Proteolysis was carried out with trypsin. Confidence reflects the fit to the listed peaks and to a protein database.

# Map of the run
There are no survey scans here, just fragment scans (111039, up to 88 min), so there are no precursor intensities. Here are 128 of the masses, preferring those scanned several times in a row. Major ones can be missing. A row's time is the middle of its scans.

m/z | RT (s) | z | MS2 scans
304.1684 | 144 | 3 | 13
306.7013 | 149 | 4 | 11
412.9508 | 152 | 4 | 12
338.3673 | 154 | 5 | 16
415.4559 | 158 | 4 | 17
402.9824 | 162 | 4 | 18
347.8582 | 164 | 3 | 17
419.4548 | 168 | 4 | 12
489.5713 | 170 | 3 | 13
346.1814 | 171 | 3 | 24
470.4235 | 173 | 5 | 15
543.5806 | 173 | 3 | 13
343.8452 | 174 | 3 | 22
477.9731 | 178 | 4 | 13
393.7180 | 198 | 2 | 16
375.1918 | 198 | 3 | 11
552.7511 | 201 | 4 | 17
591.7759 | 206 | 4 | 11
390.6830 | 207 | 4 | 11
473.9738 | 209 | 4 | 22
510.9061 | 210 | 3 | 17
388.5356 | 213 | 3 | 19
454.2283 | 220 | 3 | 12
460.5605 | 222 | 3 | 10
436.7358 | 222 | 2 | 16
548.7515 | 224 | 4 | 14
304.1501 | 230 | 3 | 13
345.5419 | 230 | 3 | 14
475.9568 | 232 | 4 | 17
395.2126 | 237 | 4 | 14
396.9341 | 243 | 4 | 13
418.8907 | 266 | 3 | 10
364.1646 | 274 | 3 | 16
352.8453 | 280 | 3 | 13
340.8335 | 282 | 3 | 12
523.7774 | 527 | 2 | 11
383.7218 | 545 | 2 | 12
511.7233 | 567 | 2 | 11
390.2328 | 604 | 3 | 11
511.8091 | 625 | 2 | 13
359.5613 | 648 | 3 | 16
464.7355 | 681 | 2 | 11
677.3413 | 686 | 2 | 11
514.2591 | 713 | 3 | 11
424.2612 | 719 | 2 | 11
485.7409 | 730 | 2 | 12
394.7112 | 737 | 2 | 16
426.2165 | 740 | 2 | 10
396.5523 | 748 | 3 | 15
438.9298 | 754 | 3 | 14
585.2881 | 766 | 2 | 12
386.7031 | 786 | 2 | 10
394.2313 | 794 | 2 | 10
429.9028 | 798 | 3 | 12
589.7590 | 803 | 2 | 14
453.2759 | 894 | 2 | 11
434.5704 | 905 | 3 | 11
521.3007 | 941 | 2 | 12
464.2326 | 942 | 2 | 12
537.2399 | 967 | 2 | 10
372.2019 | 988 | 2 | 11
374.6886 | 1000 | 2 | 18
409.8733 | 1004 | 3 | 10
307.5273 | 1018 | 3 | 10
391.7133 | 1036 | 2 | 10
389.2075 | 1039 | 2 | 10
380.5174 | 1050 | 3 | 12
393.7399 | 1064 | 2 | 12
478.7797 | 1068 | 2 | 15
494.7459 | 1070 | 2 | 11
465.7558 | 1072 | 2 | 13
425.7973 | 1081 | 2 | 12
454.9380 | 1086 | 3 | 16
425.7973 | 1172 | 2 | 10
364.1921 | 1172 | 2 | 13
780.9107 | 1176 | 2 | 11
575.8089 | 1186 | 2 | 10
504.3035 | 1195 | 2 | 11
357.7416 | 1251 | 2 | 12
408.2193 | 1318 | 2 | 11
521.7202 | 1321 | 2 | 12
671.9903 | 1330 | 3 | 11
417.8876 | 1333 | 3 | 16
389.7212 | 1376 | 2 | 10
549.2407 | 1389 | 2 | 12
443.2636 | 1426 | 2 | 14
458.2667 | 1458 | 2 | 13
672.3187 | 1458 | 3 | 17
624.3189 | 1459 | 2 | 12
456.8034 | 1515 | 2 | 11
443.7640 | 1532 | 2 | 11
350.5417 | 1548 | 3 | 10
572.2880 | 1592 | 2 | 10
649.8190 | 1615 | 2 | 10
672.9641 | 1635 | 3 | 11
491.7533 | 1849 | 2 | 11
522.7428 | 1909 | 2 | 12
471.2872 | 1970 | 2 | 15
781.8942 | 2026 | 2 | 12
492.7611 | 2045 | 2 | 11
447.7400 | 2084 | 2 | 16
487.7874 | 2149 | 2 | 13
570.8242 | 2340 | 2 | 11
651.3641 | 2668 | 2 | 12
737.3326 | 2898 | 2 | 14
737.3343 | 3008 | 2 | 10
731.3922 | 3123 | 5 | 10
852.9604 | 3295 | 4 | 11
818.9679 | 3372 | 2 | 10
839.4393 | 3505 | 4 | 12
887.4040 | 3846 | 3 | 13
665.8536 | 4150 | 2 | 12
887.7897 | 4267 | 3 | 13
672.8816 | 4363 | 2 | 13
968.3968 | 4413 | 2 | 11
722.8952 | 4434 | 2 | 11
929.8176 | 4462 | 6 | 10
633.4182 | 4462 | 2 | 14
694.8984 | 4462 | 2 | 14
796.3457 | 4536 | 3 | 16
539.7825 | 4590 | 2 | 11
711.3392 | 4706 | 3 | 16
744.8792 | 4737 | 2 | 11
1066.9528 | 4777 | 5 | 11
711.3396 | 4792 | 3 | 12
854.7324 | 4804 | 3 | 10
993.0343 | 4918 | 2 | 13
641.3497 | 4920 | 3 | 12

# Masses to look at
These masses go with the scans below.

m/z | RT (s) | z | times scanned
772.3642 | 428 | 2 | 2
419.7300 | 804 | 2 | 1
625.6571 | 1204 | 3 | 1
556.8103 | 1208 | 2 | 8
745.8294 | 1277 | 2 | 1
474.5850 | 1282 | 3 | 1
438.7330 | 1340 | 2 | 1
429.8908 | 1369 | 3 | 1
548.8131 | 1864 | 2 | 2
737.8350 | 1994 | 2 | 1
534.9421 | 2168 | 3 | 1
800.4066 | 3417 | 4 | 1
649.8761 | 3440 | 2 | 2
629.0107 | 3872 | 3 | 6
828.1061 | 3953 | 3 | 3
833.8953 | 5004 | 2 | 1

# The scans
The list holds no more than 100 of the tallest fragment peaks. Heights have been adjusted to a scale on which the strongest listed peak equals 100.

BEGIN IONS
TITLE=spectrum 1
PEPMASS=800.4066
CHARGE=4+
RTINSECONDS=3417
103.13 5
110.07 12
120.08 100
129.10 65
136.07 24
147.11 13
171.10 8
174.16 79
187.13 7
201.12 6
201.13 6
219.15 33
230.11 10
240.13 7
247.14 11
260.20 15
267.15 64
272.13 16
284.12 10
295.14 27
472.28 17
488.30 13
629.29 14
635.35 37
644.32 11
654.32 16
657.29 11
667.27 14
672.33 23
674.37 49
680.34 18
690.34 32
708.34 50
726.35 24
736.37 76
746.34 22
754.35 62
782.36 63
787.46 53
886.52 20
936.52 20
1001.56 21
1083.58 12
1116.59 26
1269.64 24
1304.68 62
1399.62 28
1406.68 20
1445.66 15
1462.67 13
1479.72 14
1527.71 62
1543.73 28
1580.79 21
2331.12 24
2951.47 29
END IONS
Peak annotations: 472.28 -> y4 | 635.35 -> y5 | 936.52 -> y8 | 1269.64 -> y11 | 2951.47 -> y25 | 247.14 -> b2 | 1083.58 -> b9 | 680.34 -> b11^2 | 2331.12 -> b20-H2O | 219.15 -> a2 | 110.07 -> Imm-H | 120.08 -> Imm-F | 136.07 -> Imm-Y
Best match: VFNQVEIRPEM(+15.99)VGHYLGEFSITYTPVR selected as M+1 - moderate, 75% / VFNQVEIRP(+15.99)EMVGHYLGEFSITYTPVR selected as M+1 - very weak, 15% / something else - very weak, 10%
The doubt is over which residue is modified.

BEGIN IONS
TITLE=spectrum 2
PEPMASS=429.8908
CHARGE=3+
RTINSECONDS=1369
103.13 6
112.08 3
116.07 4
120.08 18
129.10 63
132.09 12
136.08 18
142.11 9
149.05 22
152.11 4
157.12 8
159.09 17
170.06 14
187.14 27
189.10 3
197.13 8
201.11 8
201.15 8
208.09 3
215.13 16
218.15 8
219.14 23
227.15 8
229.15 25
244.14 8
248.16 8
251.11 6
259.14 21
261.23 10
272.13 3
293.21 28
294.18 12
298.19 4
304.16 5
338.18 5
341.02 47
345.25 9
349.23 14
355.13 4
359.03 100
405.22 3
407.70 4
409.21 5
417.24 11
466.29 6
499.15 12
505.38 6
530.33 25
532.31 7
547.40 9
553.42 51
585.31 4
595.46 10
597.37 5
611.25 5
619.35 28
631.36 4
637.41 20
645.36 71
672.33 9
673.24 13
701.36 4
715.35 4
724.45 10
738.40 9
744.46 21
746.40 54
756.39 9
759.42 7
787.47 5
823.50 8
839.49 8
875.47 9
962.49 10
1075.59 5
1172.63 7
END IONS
Peak annotations: 248.16 -> y2 | 738.40 -> y6 | 875.47 -> y7 | 962.49 -> y8 | 1075.59 -> y9 | 1172.63 -> y10 | 116.07 -> y2-NH3^2 | 136.08 -> Imm-Y
Best match: DPLSHYDVITK - strong, 90%

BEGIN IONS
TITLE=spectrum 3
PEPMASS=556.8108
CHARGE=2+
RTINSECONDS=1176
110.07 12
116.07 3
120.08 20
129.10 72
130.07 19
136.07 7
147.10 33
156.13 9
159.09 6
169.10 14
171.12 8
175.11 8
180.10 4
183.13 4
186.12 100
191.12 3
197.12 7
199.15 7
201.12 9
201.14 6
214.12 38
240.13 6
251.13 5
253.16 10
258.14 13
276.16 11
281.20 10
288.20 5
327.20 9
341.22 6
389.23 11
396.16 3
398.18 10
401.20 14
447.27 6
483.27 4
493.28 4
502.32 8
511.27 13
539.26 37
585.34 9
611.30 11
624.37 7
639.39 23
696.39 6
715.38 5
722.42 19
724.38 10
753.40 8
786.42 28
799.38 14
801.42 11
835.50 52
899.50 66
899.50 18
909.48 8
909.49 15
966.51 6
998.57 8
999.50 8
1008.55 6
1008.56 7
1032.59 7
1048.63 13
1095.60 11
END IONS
Peak annotations: 276.16 -> y2 | 389.23 -> y3 | 502.32 -> y4 | 639.39 -> y5 | 786.42 -> y6 | 899.50 -> y7 | 998.57 -> y8 | 214.12 -> b2 | 327.20 -> b3 | 611.30 -> b5 | 724.38 -> b6 | 966.51 -> b8 | 258.14 -> y2-H2O | 722.42 -> y6-CH4SO | 835.50 -> y7-CH4SO | 186.12 -> a2 | 696.39 -> a6 | 398.18 -> internal-LM(+15.99)H | 493.28 -> internal-HIIE | 511.27 -> internal-LM(+15.99)HI | 110.07 -> Imm-H
Best match: NVLM(+15.99)HIIEK - very strong, 99%

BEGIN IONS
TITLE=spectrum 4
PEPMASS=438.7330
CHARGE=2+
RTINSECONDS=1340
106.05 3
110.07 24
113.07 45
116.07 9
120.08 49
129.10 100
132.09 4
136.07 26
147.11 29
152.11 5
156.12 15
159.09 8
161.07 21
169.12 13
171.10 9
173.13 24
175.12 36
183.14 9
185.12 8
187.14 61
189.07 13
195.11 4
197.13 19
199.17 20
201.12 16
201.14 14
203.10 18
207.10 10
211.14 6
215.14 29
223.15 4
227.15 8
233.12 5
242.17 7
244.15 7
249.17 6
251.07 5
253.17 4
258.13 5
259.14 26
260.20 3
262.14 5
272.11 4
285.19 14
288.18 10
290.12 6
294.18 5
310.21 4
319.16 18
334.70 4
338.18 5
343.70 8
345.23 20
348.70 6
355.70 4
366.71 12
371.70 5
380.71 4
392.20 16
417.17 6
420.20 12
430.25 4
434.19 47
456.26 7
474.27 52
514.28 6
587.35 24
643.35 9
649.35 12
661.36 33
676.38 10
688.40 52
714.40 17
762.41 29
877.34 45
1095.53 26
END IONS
Peak annotations: 175.12 -> y1 | 345.23 -> y3 | 474.27 -> y4 | 587.35 -> y5 | 294.18 -> y5^2 | 688.40 -> y6 | 189.07 -> b2 | 290.12 -> b3 | 456.26 -> y4-H2O | 272.11 -> b3-H2O | 161.07 -> a2
Best match: GMTIEGLR - very strong, 99%

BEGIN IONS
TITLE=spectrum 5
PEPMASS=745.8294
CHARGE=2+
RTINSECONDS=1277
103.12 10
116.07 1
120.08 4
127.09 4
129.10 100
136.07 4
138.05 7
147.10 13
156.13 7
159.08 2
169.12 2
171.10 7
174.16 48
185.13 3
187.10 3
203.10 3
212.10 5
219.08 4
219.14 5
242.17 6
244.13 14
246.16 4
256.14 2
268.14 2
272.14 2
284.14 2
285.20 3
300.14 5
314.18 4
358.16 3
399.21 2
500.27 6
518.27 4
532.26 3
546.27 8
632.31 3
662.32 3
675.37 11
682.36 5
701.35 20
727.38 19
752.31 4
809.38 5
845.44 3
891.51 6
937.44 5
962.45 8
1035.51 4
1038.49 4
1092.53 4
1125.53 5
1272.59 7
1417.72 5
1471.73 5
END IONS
Peak annotations: 246.16 -> y2 | 662.32 -> y6 | 809.38 -> y7 | 937.44 -> y8 | 1038.49 -> y9 | 1125.53 -> y10 | 1272.59 -> y11 | 219.08 -> b2 | 120.08 -> Imm-F
Best match: AM(+15.99)FSTQFEATDAR - strong, 90%

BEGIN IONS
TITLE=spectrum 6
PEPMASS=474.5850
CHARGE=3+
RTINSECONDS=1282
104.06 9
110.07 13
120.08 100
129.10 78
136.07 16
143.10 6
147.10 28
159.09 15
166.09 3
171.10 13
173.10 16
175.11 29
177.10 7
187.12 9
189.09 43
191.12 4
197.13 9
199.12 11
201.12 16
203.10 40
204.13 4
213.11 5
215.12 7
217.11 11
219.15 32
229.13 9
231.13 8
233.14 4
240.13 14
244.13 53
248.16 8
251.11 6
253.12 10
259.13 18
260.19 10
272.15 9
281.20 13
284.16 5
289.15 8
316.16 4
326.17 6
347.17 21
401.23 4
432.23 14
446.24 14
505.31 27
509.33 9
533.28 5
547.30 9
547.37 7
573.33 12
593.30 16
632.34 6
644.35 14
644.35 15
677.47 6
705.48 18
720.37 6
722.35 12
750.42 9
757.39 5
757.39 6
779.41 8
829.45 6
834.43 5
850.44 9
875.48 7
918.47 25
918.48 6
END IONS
Peak annotations: 347.17 -> y3 | 446.24 -> y4 | 593.30 -> y5 | 722.35 -> y6 | 918.47 -> y8 | 829.45 -> b7 | 244.13 -> b4-NH3^2 | 219.15 -> a2 | 326.17 -> internal-PVE | 120.08 -> Imm-F
Best match: FVEKPVEFVGN(+0.98)R - moderate, 65% / something else - very weak, 35%

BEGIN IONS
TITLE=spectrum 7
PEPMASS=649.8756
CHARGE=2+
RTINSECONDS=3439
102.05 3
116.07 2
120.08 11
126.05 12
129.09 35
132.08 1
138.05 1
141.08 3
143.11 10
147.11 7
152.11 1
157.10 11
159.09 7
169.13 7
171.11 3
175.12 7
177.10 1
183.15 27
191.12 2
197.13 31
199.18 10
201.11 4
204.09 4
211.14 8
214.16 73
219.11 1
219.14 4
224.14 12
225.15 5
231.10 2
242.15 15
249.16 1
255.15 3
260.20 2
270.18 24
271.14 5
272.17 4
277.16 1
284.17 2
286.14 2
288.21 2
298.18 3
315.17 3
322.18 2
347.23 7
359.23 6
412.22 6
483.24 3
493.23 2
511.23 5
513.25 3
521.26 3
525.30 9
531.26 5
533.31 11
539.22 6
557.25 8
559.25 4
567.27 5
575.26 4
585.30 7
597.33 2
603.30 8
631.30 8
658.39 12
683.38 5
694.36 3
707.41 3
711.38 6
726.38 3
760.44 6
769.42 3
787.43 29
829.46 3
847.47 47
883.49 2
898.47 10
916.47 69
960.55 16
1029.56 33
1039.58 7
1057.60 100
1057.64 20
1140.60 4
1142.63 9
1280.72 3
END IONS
Peak annotations: 147.11 -> y1 | 260.20 -> y2 | 347.23 -> y3 | 533.31 -> y4 | 760.44 -> y6 | 847.47 -> y7 | 960.55 -> y8 | 1057.60 -> y9 | 242.15 -> b2 | 829.46 -> y7-H2O | 224.14 -> b2-H2O | 322.18 -> b3-NH3 | 214.16 -> a2 | 298.18 -> internal-PIS | 315.17 -> internal-ISN | 412.22 -> internal-PISN | 525.30 -> internal-PISNL | 711.38 -> internal-PISNLW | 159.09 -> Imm-W
Best match: QIPISNLWSLK - very strong, 99%

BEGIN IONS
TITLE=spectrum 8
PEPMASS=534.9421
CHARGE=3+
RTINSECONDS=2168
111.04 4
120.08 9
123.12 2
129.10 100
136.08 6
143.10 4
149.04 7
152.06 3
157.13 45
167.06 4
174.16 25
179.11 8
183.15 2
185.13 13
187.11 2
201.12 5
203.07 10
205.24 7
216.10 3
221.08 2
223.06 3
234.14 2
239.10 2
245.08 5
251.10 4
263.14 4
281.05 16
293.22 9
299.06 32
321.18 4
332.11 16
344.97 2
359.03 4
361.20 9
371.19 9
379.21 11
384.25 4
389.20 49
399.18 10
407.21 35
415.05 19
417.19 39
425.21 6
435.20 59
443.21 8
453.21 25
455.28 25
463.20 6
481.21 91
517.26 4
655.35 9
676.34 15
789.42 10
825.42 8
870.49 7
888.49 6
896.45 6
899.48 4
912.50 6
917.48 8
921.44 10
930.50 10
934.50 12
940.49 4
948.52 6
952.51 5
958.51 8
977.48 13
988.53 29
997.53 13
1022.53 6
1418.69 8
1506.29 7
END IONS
Peak annotations: 234.14 -> y2 | 321.18 -> y3 | 676.34 -> y6 | 789.42 -> y7 | 917.48 -> y8 | 988.53 -> y9 | 1418.69 -> y13 | 129.10 -> y1-H2O | 899.48 -> y8-H2O | 157.13 -> a2 | 120.08 -> Imm-F
Best match: ALSDEVAQIHAFSSK - strong, 90%

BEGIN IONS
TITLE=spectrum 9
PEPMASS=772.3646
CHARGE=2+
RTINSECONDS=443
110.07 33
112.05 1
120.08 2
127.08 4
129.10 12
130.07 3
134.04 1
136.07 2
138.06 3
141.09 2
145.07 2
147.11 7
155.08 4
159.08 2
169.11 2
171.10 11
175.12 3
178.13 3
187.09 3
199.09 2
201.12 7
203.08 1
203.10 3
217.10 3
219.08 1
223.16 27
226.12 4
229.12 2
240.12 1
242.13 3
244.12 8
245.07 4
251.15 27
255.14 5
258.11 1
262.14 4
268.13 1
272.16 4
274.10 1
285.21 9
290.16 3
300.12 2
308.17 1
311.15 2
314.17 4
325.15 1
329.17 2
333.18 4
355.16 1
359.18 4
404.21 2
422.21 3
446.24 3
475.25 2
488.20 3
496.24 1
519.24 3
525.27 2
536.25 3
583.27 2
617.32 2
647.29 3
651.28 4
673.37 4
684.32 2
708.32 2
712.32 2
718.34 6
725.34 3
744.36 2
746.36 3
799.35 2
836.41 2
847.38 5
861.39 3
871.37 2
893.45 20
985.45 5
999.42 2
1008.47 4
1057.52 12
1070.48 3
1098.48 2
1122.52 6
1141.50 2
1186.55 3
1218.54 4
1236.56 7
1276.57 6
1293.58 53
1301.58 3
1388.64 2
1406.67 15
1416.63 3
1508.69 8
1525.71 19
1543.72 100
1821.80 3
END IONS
Peak annotations: 175.12 -> y1 | 446.24 -> y4 | 673.37 -> y6 | 893.45 -> y8 | 1008.47 -> y9 | 1122.52 -> y10 | 1236.56 -> y11 | 1293.58 -> y12 | 647.29 -> y12^2 | 1406.67 -> y13 | 251.15 -> b2 | 308.17 -> b3 | 422.21 -> b4 | 536.25 -> b5 | 651.28 -> b6 | 871.37 -> b8 | 1098.48 -> b10 | 496.24 -> y9-NH3^2 | 1218.54 -> y11-H2O | 1276.57 -> y12-NH3 | 1388.64 -> y13-H2O | 290.16 -> b3-H2O | 223.16 -> a2 | 1543.72 -> precursor | 110.07 -> Imm-H
Best match: HLGNNDGYNLSSPR - very strong, 99%

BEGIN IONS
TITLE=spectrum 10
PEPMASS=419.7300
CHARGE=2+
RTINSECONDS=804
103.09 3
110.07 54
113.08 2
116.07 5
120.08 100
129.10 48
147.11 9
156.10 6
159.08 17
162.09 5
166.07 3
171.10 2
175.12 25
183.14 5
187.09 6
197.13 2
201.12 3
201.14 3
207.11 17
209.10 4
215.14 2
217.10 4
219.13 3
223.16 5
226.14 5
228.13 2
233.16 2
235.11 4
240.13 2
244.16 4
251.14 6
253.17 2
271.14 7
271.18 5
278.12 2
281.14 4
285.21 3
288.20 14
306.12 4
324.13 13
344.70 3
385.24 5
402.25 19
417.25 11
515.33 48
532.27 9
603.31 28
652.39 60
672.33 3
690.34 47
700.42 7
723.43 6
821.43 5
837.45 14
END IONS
Peak annotations: 175.12 -> y1 | 288.20 -> y2 | 402.25 -> y3 | 515.33 -> y4 | 652.39 -> y5 | 723.43 -> y6 | 324.13 -> b3 | 271.18 -> y2-NH3 | 306.12 -> b3-H2O | 110.07 -> Imm-H
Best match: DAHLNLR - very strong, 99%

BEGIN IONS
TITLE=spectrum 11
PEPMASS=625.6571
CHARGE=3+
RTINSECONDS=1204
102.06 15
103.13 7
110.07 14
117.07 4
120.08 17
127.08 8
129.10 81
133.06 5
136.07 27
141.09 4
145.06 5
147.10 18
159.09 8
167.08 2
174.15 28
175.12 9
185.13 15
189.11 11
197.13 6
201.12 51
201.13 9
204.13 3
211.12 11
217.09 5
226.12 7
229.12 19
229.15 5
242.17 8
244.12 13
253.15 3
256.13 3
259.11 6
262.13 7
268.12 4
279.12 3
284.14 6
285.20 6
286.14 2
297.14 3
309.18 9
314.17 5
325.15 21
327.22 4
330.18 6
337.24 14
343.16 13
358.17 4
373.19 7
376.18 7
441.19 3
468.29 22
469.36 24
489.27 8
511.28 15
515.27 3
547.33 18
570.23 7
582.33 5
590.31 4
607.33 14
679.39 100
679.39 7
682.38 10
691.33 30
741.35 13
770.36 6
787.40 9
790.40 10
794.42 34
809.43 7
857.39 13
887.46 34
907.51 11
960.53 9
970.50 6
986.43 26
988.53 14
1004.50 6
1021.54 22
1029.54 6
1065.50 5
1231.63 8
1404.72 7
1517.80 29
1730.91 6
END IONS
Peak annotations: 376.18 -> y3 | 489.27 -> y4 | 691.33 -> y6 | 790.40 -> y7 | 887.46 -> y8 | 1404.72 -> y12 | 1517.80 -> y13 | 1730.91 -> y15 | 145.06 -> b2 | 259.11 -> b3 | 358.17 -> b4 | 988.53 -> b9 | 244.12 -> y2-H2O | 970.50 -> b9-H2O | 117.07 -> a2 | 330.18 -> a4 | 960.53 -> a9 | 136.07 -> Imm-Y
Best match: GSNVIRPYTPVSDINDK - very strong, 99%

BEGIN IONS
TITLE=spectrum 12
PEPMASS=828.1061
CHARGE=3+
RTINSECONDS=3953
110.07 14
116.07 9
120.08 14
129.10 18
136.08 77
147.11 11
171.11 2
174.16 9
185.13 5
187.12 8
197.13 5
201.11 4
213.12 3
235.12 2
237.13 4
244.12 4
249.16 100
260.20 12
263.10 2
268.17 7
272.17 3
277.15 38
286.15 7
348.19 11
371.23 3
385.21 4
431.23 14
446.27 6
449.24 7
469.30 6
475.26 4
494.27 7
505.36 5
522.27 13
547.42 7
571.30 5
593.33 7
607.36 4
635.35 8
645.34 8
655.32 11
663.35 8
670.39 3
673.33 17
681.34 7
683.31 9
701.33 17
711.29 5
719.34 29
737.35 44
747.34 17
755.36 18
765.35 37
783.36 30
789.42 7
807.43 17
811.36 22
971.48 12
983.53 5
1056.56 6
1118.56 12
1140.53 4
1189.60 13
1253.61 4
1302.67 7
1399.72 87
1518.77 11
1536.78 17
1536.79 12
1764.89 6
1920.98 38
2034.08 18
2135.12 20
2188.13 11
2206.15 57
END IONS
Peak annotations: 260.20 -> y2 | 446.27 -> y4 | 593.33 -> y5 | 971.48 -> y8 | 1118.56 -> y9 | 1189.60 -> y10 | 1302.67 -> y11 | 1399.72 -> y12 | 1536.78 -> y13 | 1764.89 -> y15 | 1920.98 -> y17 | 2034.08 -> y18 | 2135.12 -> y19 | 2206.15 -> y20 | 277.15 -> b2 | 348.19 -> b3 | 449.24 -> b4 | 371.23 -> y3-H2O | 1518.77 -> y13-H2O | 2188.13 -> y20-H2O | 431.23 -> b4-H2O | 249.16 -> a2 | 171.11 -> internal-IG | 235.12 -> internal-HP | 237.13 -> internal-VH | 385.21 -> internal-GVEV | 110.07 -> Imm-H | 120.08 -> Imm-F | 136.08 -> Imm-Y
Best match: YIATIGVEVHPLAFYTNFGEIK - very strong, 99%

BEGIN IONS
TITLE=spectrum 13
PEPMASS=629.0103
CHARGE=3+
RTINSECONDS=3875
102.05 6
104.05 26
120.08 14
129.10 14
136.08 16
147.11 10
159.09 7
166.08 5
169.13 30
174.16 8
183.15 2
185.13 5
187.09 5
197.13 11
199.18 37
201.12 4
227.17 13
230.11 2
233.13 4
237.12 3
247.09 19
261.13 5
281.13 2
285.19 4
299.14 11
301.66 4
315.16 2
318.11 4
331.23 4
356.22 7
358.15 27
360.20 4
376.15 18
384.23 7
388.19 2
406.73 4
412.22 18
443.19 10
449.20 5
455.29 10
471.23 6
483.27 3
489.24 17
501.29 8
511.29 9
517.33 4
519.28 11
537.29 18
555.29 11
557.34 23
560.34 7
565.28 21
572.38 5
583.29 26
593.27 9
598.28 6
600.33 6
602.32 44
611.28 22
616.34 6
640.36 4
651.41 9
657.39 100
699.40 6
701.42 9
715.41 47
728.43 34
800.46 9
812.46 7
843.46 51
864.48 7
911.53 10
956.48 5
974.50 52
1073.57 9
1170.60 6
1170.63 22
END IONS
Peak annotations: 147.11 -> y1 | 560.34 -> y5 | 657.39 -> y6 | 728.43 -> y7 | 843.46 -> y8 | 974.50 -> y9 | 1073.57 -> y10 | 537.29 -> y10^2 | 1170.63 -> y11 | 227.17 -> b2 | 356.22 -> b3 | 455.29 -> b4 | 602.32 -> b5 | 715.41 -> b6 | 812.46 -> b7 | 911.53 -> b8 | 129.10 -> y1-H2O | 640.36 -> y6-NH3 | 956.48 -> y9-H2O | 651.41 -> b6-CH4SO | 199.18 -> a2 | 169.13 -> internal-PV-CO | 197.13 -> internal-PV | 233.13 -> internal-M(+15.99)L-CO | 261.13 -> internal-M(+15.99)L | 281.13 -> internal-PSN-H2O | 299.14 -> internal-PSN | 315.16 -> internal-SNL | 318.11 -> internal-MDA | 376.15 -> internal-EVM(+15.99) | 412.22 -> internal-PSNL | 443.19 -> internal-PVMD | 489.24 -> internal-IEVM(+15.99) | 511.29 -> internal-PSNLV | 611.28 -> internal-PVMDAP | 102.05 -> Imm-E | 104.05 -> Imm-M
Best match: LIEVM(+15.99)LPVMDAPSNLVK - very strong, 99%

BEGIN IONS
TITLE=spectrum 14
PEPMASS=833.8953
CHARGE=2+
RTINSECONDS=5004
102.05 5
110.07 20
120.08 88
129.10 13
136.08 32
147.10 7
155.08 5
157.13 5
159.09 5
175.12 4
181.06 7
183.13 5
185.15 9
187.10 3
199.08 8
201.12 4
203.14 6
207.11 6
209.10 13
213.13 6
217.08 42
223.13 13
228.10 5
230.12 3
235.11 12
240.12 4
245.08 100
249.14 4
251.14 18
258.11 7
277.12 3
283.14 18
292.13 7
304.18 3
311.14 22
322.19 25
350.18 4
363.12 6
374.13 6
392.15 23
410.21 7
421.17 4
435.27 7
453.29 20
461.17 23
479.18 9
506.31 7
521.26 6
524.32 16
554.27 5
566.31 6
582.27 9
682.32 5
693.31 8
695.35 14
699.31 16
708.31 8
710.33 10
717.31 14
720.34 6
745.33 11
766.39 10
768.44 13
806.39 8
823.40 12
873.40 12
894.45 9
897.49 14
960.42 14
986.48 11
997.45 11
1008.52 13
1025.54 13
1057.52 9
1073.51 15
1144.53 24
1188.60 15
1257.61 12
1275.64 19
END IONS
Peak annotations: 203.14 -> y2 | 453.29 -> y4 | 524.32 -> y5 | 768.44 -> y7 | 897.49 -> y8 | 1025.54 -> y9 | 1188.60 -> y10 | 1275.64 -> y11 | 245.08 -> b2 | 392.15 -> b3 | 479.18 -> b4 | 435.27 -> y4-H2O | 1008.52 -> y9-NH3 | 1257.61 -> y11-H2O | 374.13 -> b3-H2O | 461.17 -> b4-H2O | 217.08 -> a2 | 207.11 -> internal-FS-CO | 209.10 -> internal-AH | 230.12 -> internal-QE-CO | 235.11 -> internal-FS | 258.11 -> internal-QE | 277.12 -> internal-EF | 292.13 -> internal-YQ | 322.19 -> internal-IAH | 421.17 -> internal-YQE | 102.05 -> Imm-E | 110.07 -> Imm-H | 120.08 -> Imm-F | 136.08 -> Imm-Y
Best match: DEFSYQEMIAHLAL - very strong, 99%

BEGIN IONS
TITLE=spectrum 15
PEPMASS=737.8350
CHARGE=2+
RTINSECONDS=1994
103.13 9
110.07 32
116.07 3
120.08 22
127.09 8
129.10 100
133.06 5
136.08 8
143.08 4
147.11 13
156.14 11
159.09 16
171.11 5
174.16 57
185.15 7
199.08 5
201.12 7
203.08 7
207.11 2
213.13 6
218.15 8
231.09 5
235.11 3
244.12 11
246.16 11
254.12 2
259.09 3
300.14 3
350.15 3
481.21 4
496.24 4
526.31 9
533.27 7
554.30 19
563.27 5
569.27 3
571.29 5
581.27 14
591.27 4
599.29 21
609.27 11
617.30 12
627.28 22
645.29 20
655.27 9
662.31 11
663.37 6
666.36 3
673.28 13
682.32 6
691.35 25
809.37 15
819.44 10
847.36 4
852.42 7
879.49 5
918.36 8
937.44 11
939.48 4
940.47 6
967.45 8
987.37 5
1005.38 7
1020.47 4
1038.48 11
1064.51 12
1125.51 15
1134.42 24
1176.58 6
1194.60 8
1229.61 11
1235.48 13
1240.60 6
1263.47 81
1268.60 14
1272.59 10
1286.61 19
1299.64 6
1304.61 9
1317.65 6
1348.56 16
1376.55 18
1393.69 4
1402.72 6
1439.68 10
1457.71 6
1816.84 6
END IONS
Relative to scan 5, the neutral mass is about 15.99 Da lighter. Recurring here: that scan's y2, y6, y7, y8, y9, y10 and y11. Moved by the same mass: scan 5's b2 to 203.08.
Peak annotations: 246.16 -> y2 | 533.27 -> y5 | 662.31 -> y6 | 809.37 -> y7 | 937.44 -> y8 | 1038.48 -> y9 | 1125.51 -> y10 | 563.27 -> y10^2 | 1272.59 -> y11 | 203.08 -> b2 | 350.15 -> b3 | 645.29 -> y6-NH3 | 1020.47 -> y9-H2O | 120.08 -> Imm-F
Best match: AMFSTQFEATDAR - strong, 90%

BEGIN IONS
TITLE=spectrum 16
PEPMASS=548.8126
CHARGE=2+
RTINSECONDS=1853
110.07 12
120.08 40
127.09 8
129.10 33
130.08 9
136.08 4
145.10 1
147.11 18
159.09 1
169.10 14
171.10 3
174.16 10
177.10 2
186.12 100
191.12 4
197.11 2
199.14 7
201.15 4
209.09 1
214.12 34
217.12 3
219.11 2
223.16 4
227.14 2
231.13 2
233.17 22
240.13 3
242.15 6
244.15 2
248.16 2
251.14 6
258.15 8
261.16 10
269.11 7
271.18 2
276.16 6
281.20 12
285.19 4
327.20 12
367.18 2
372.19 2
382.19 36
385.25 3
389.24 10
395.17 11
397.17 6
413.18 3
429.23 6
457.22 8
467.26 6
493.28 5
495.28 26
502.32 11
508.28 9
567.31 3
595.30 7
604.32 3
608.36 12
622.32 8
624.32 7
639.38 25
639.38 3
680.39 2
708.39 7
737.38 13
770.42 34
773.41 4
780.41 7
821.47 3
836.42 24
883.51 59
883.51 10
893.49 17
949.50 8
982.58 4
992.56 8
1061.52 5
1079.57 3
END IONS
Against scan 3, this peptide measures about 16.00 Da lighter. Recurring here: that scan's b2, b3, y2, y3, y4 and y5. Moved by the same mass: that scan's b5 to 595.30, b6 to 708.39, y6 to 770.42, y7 to 883.51, y8 to 982.58.
Peak annotations: 147.11 -> y1 | 276.16 -> y2 | 389.24 -> y3 | 502.32 -> y4 | 639.38 -> y5 | 770.42 -> y6 | 883.51 -> y7 | 982.58 -> y8 | 214.12 -> b2 | 327.20 -> b3 | 595.30 -> b5 | 708.39 -> b6 | 821.47 -> b7 | 129.10 -> y1-H2O | 258.15 -> y2-H2O | 186.12 -> a2 | 567.31 -> a5 | 680.39 -> a6 | 269.11 -> internal-MH | 382.19 -> internal-LMH | 493.28 -> internal-HIIE | 495.28 -> internal-LMHI | 110.07 -> Imm-H
Best match: NVLMHIIEK - very strong, 99%
Probably mixed in: FLVDNPYTK [z=2] - 248.16 -> y2 | 508.28 -> y4 | 622.32 -> y5 | 836.42 -> y7 | 949.50 -> y8

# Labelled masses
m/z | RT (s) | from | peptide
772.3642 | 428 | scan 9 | HLGNNDGYNLSSPR
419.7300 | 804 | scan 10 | DAHLNLR
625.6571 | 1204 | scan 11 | GSNVIRPYTPVSDINDK
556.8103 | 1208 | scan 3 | NVLM(+15.99)HIIEK
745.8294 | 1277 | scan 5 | AM(+15.99)FSTQFEATDAR
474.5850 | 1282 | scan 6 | FVEKPVEFVGN(+0.98)R (uncertain)
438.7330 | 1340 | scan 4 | GMTIEGLR
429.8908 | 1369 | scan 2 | DPLSHYDVITK
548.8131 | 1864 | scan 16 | NVLMHIIEK
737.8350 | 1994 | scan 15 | AMFSTQFEATDAR
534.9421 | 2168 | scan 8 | ALSDEVAQIHAFSSK
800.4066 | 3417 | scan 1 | VFNQVEIRPEM(+15.99)VGHYLGEFSITYTPVR selected as M+1 (site uncertain)
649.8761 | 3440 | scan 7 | QIPISNLWSLK
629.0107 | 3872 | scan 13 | LIEVM(+15.99)LPVMDAPSNLVK
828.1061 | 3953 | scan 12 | YIATIGVEVHPLAFYTNFGEIK
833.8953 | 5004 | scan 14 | DEFSYQEMIAHLAL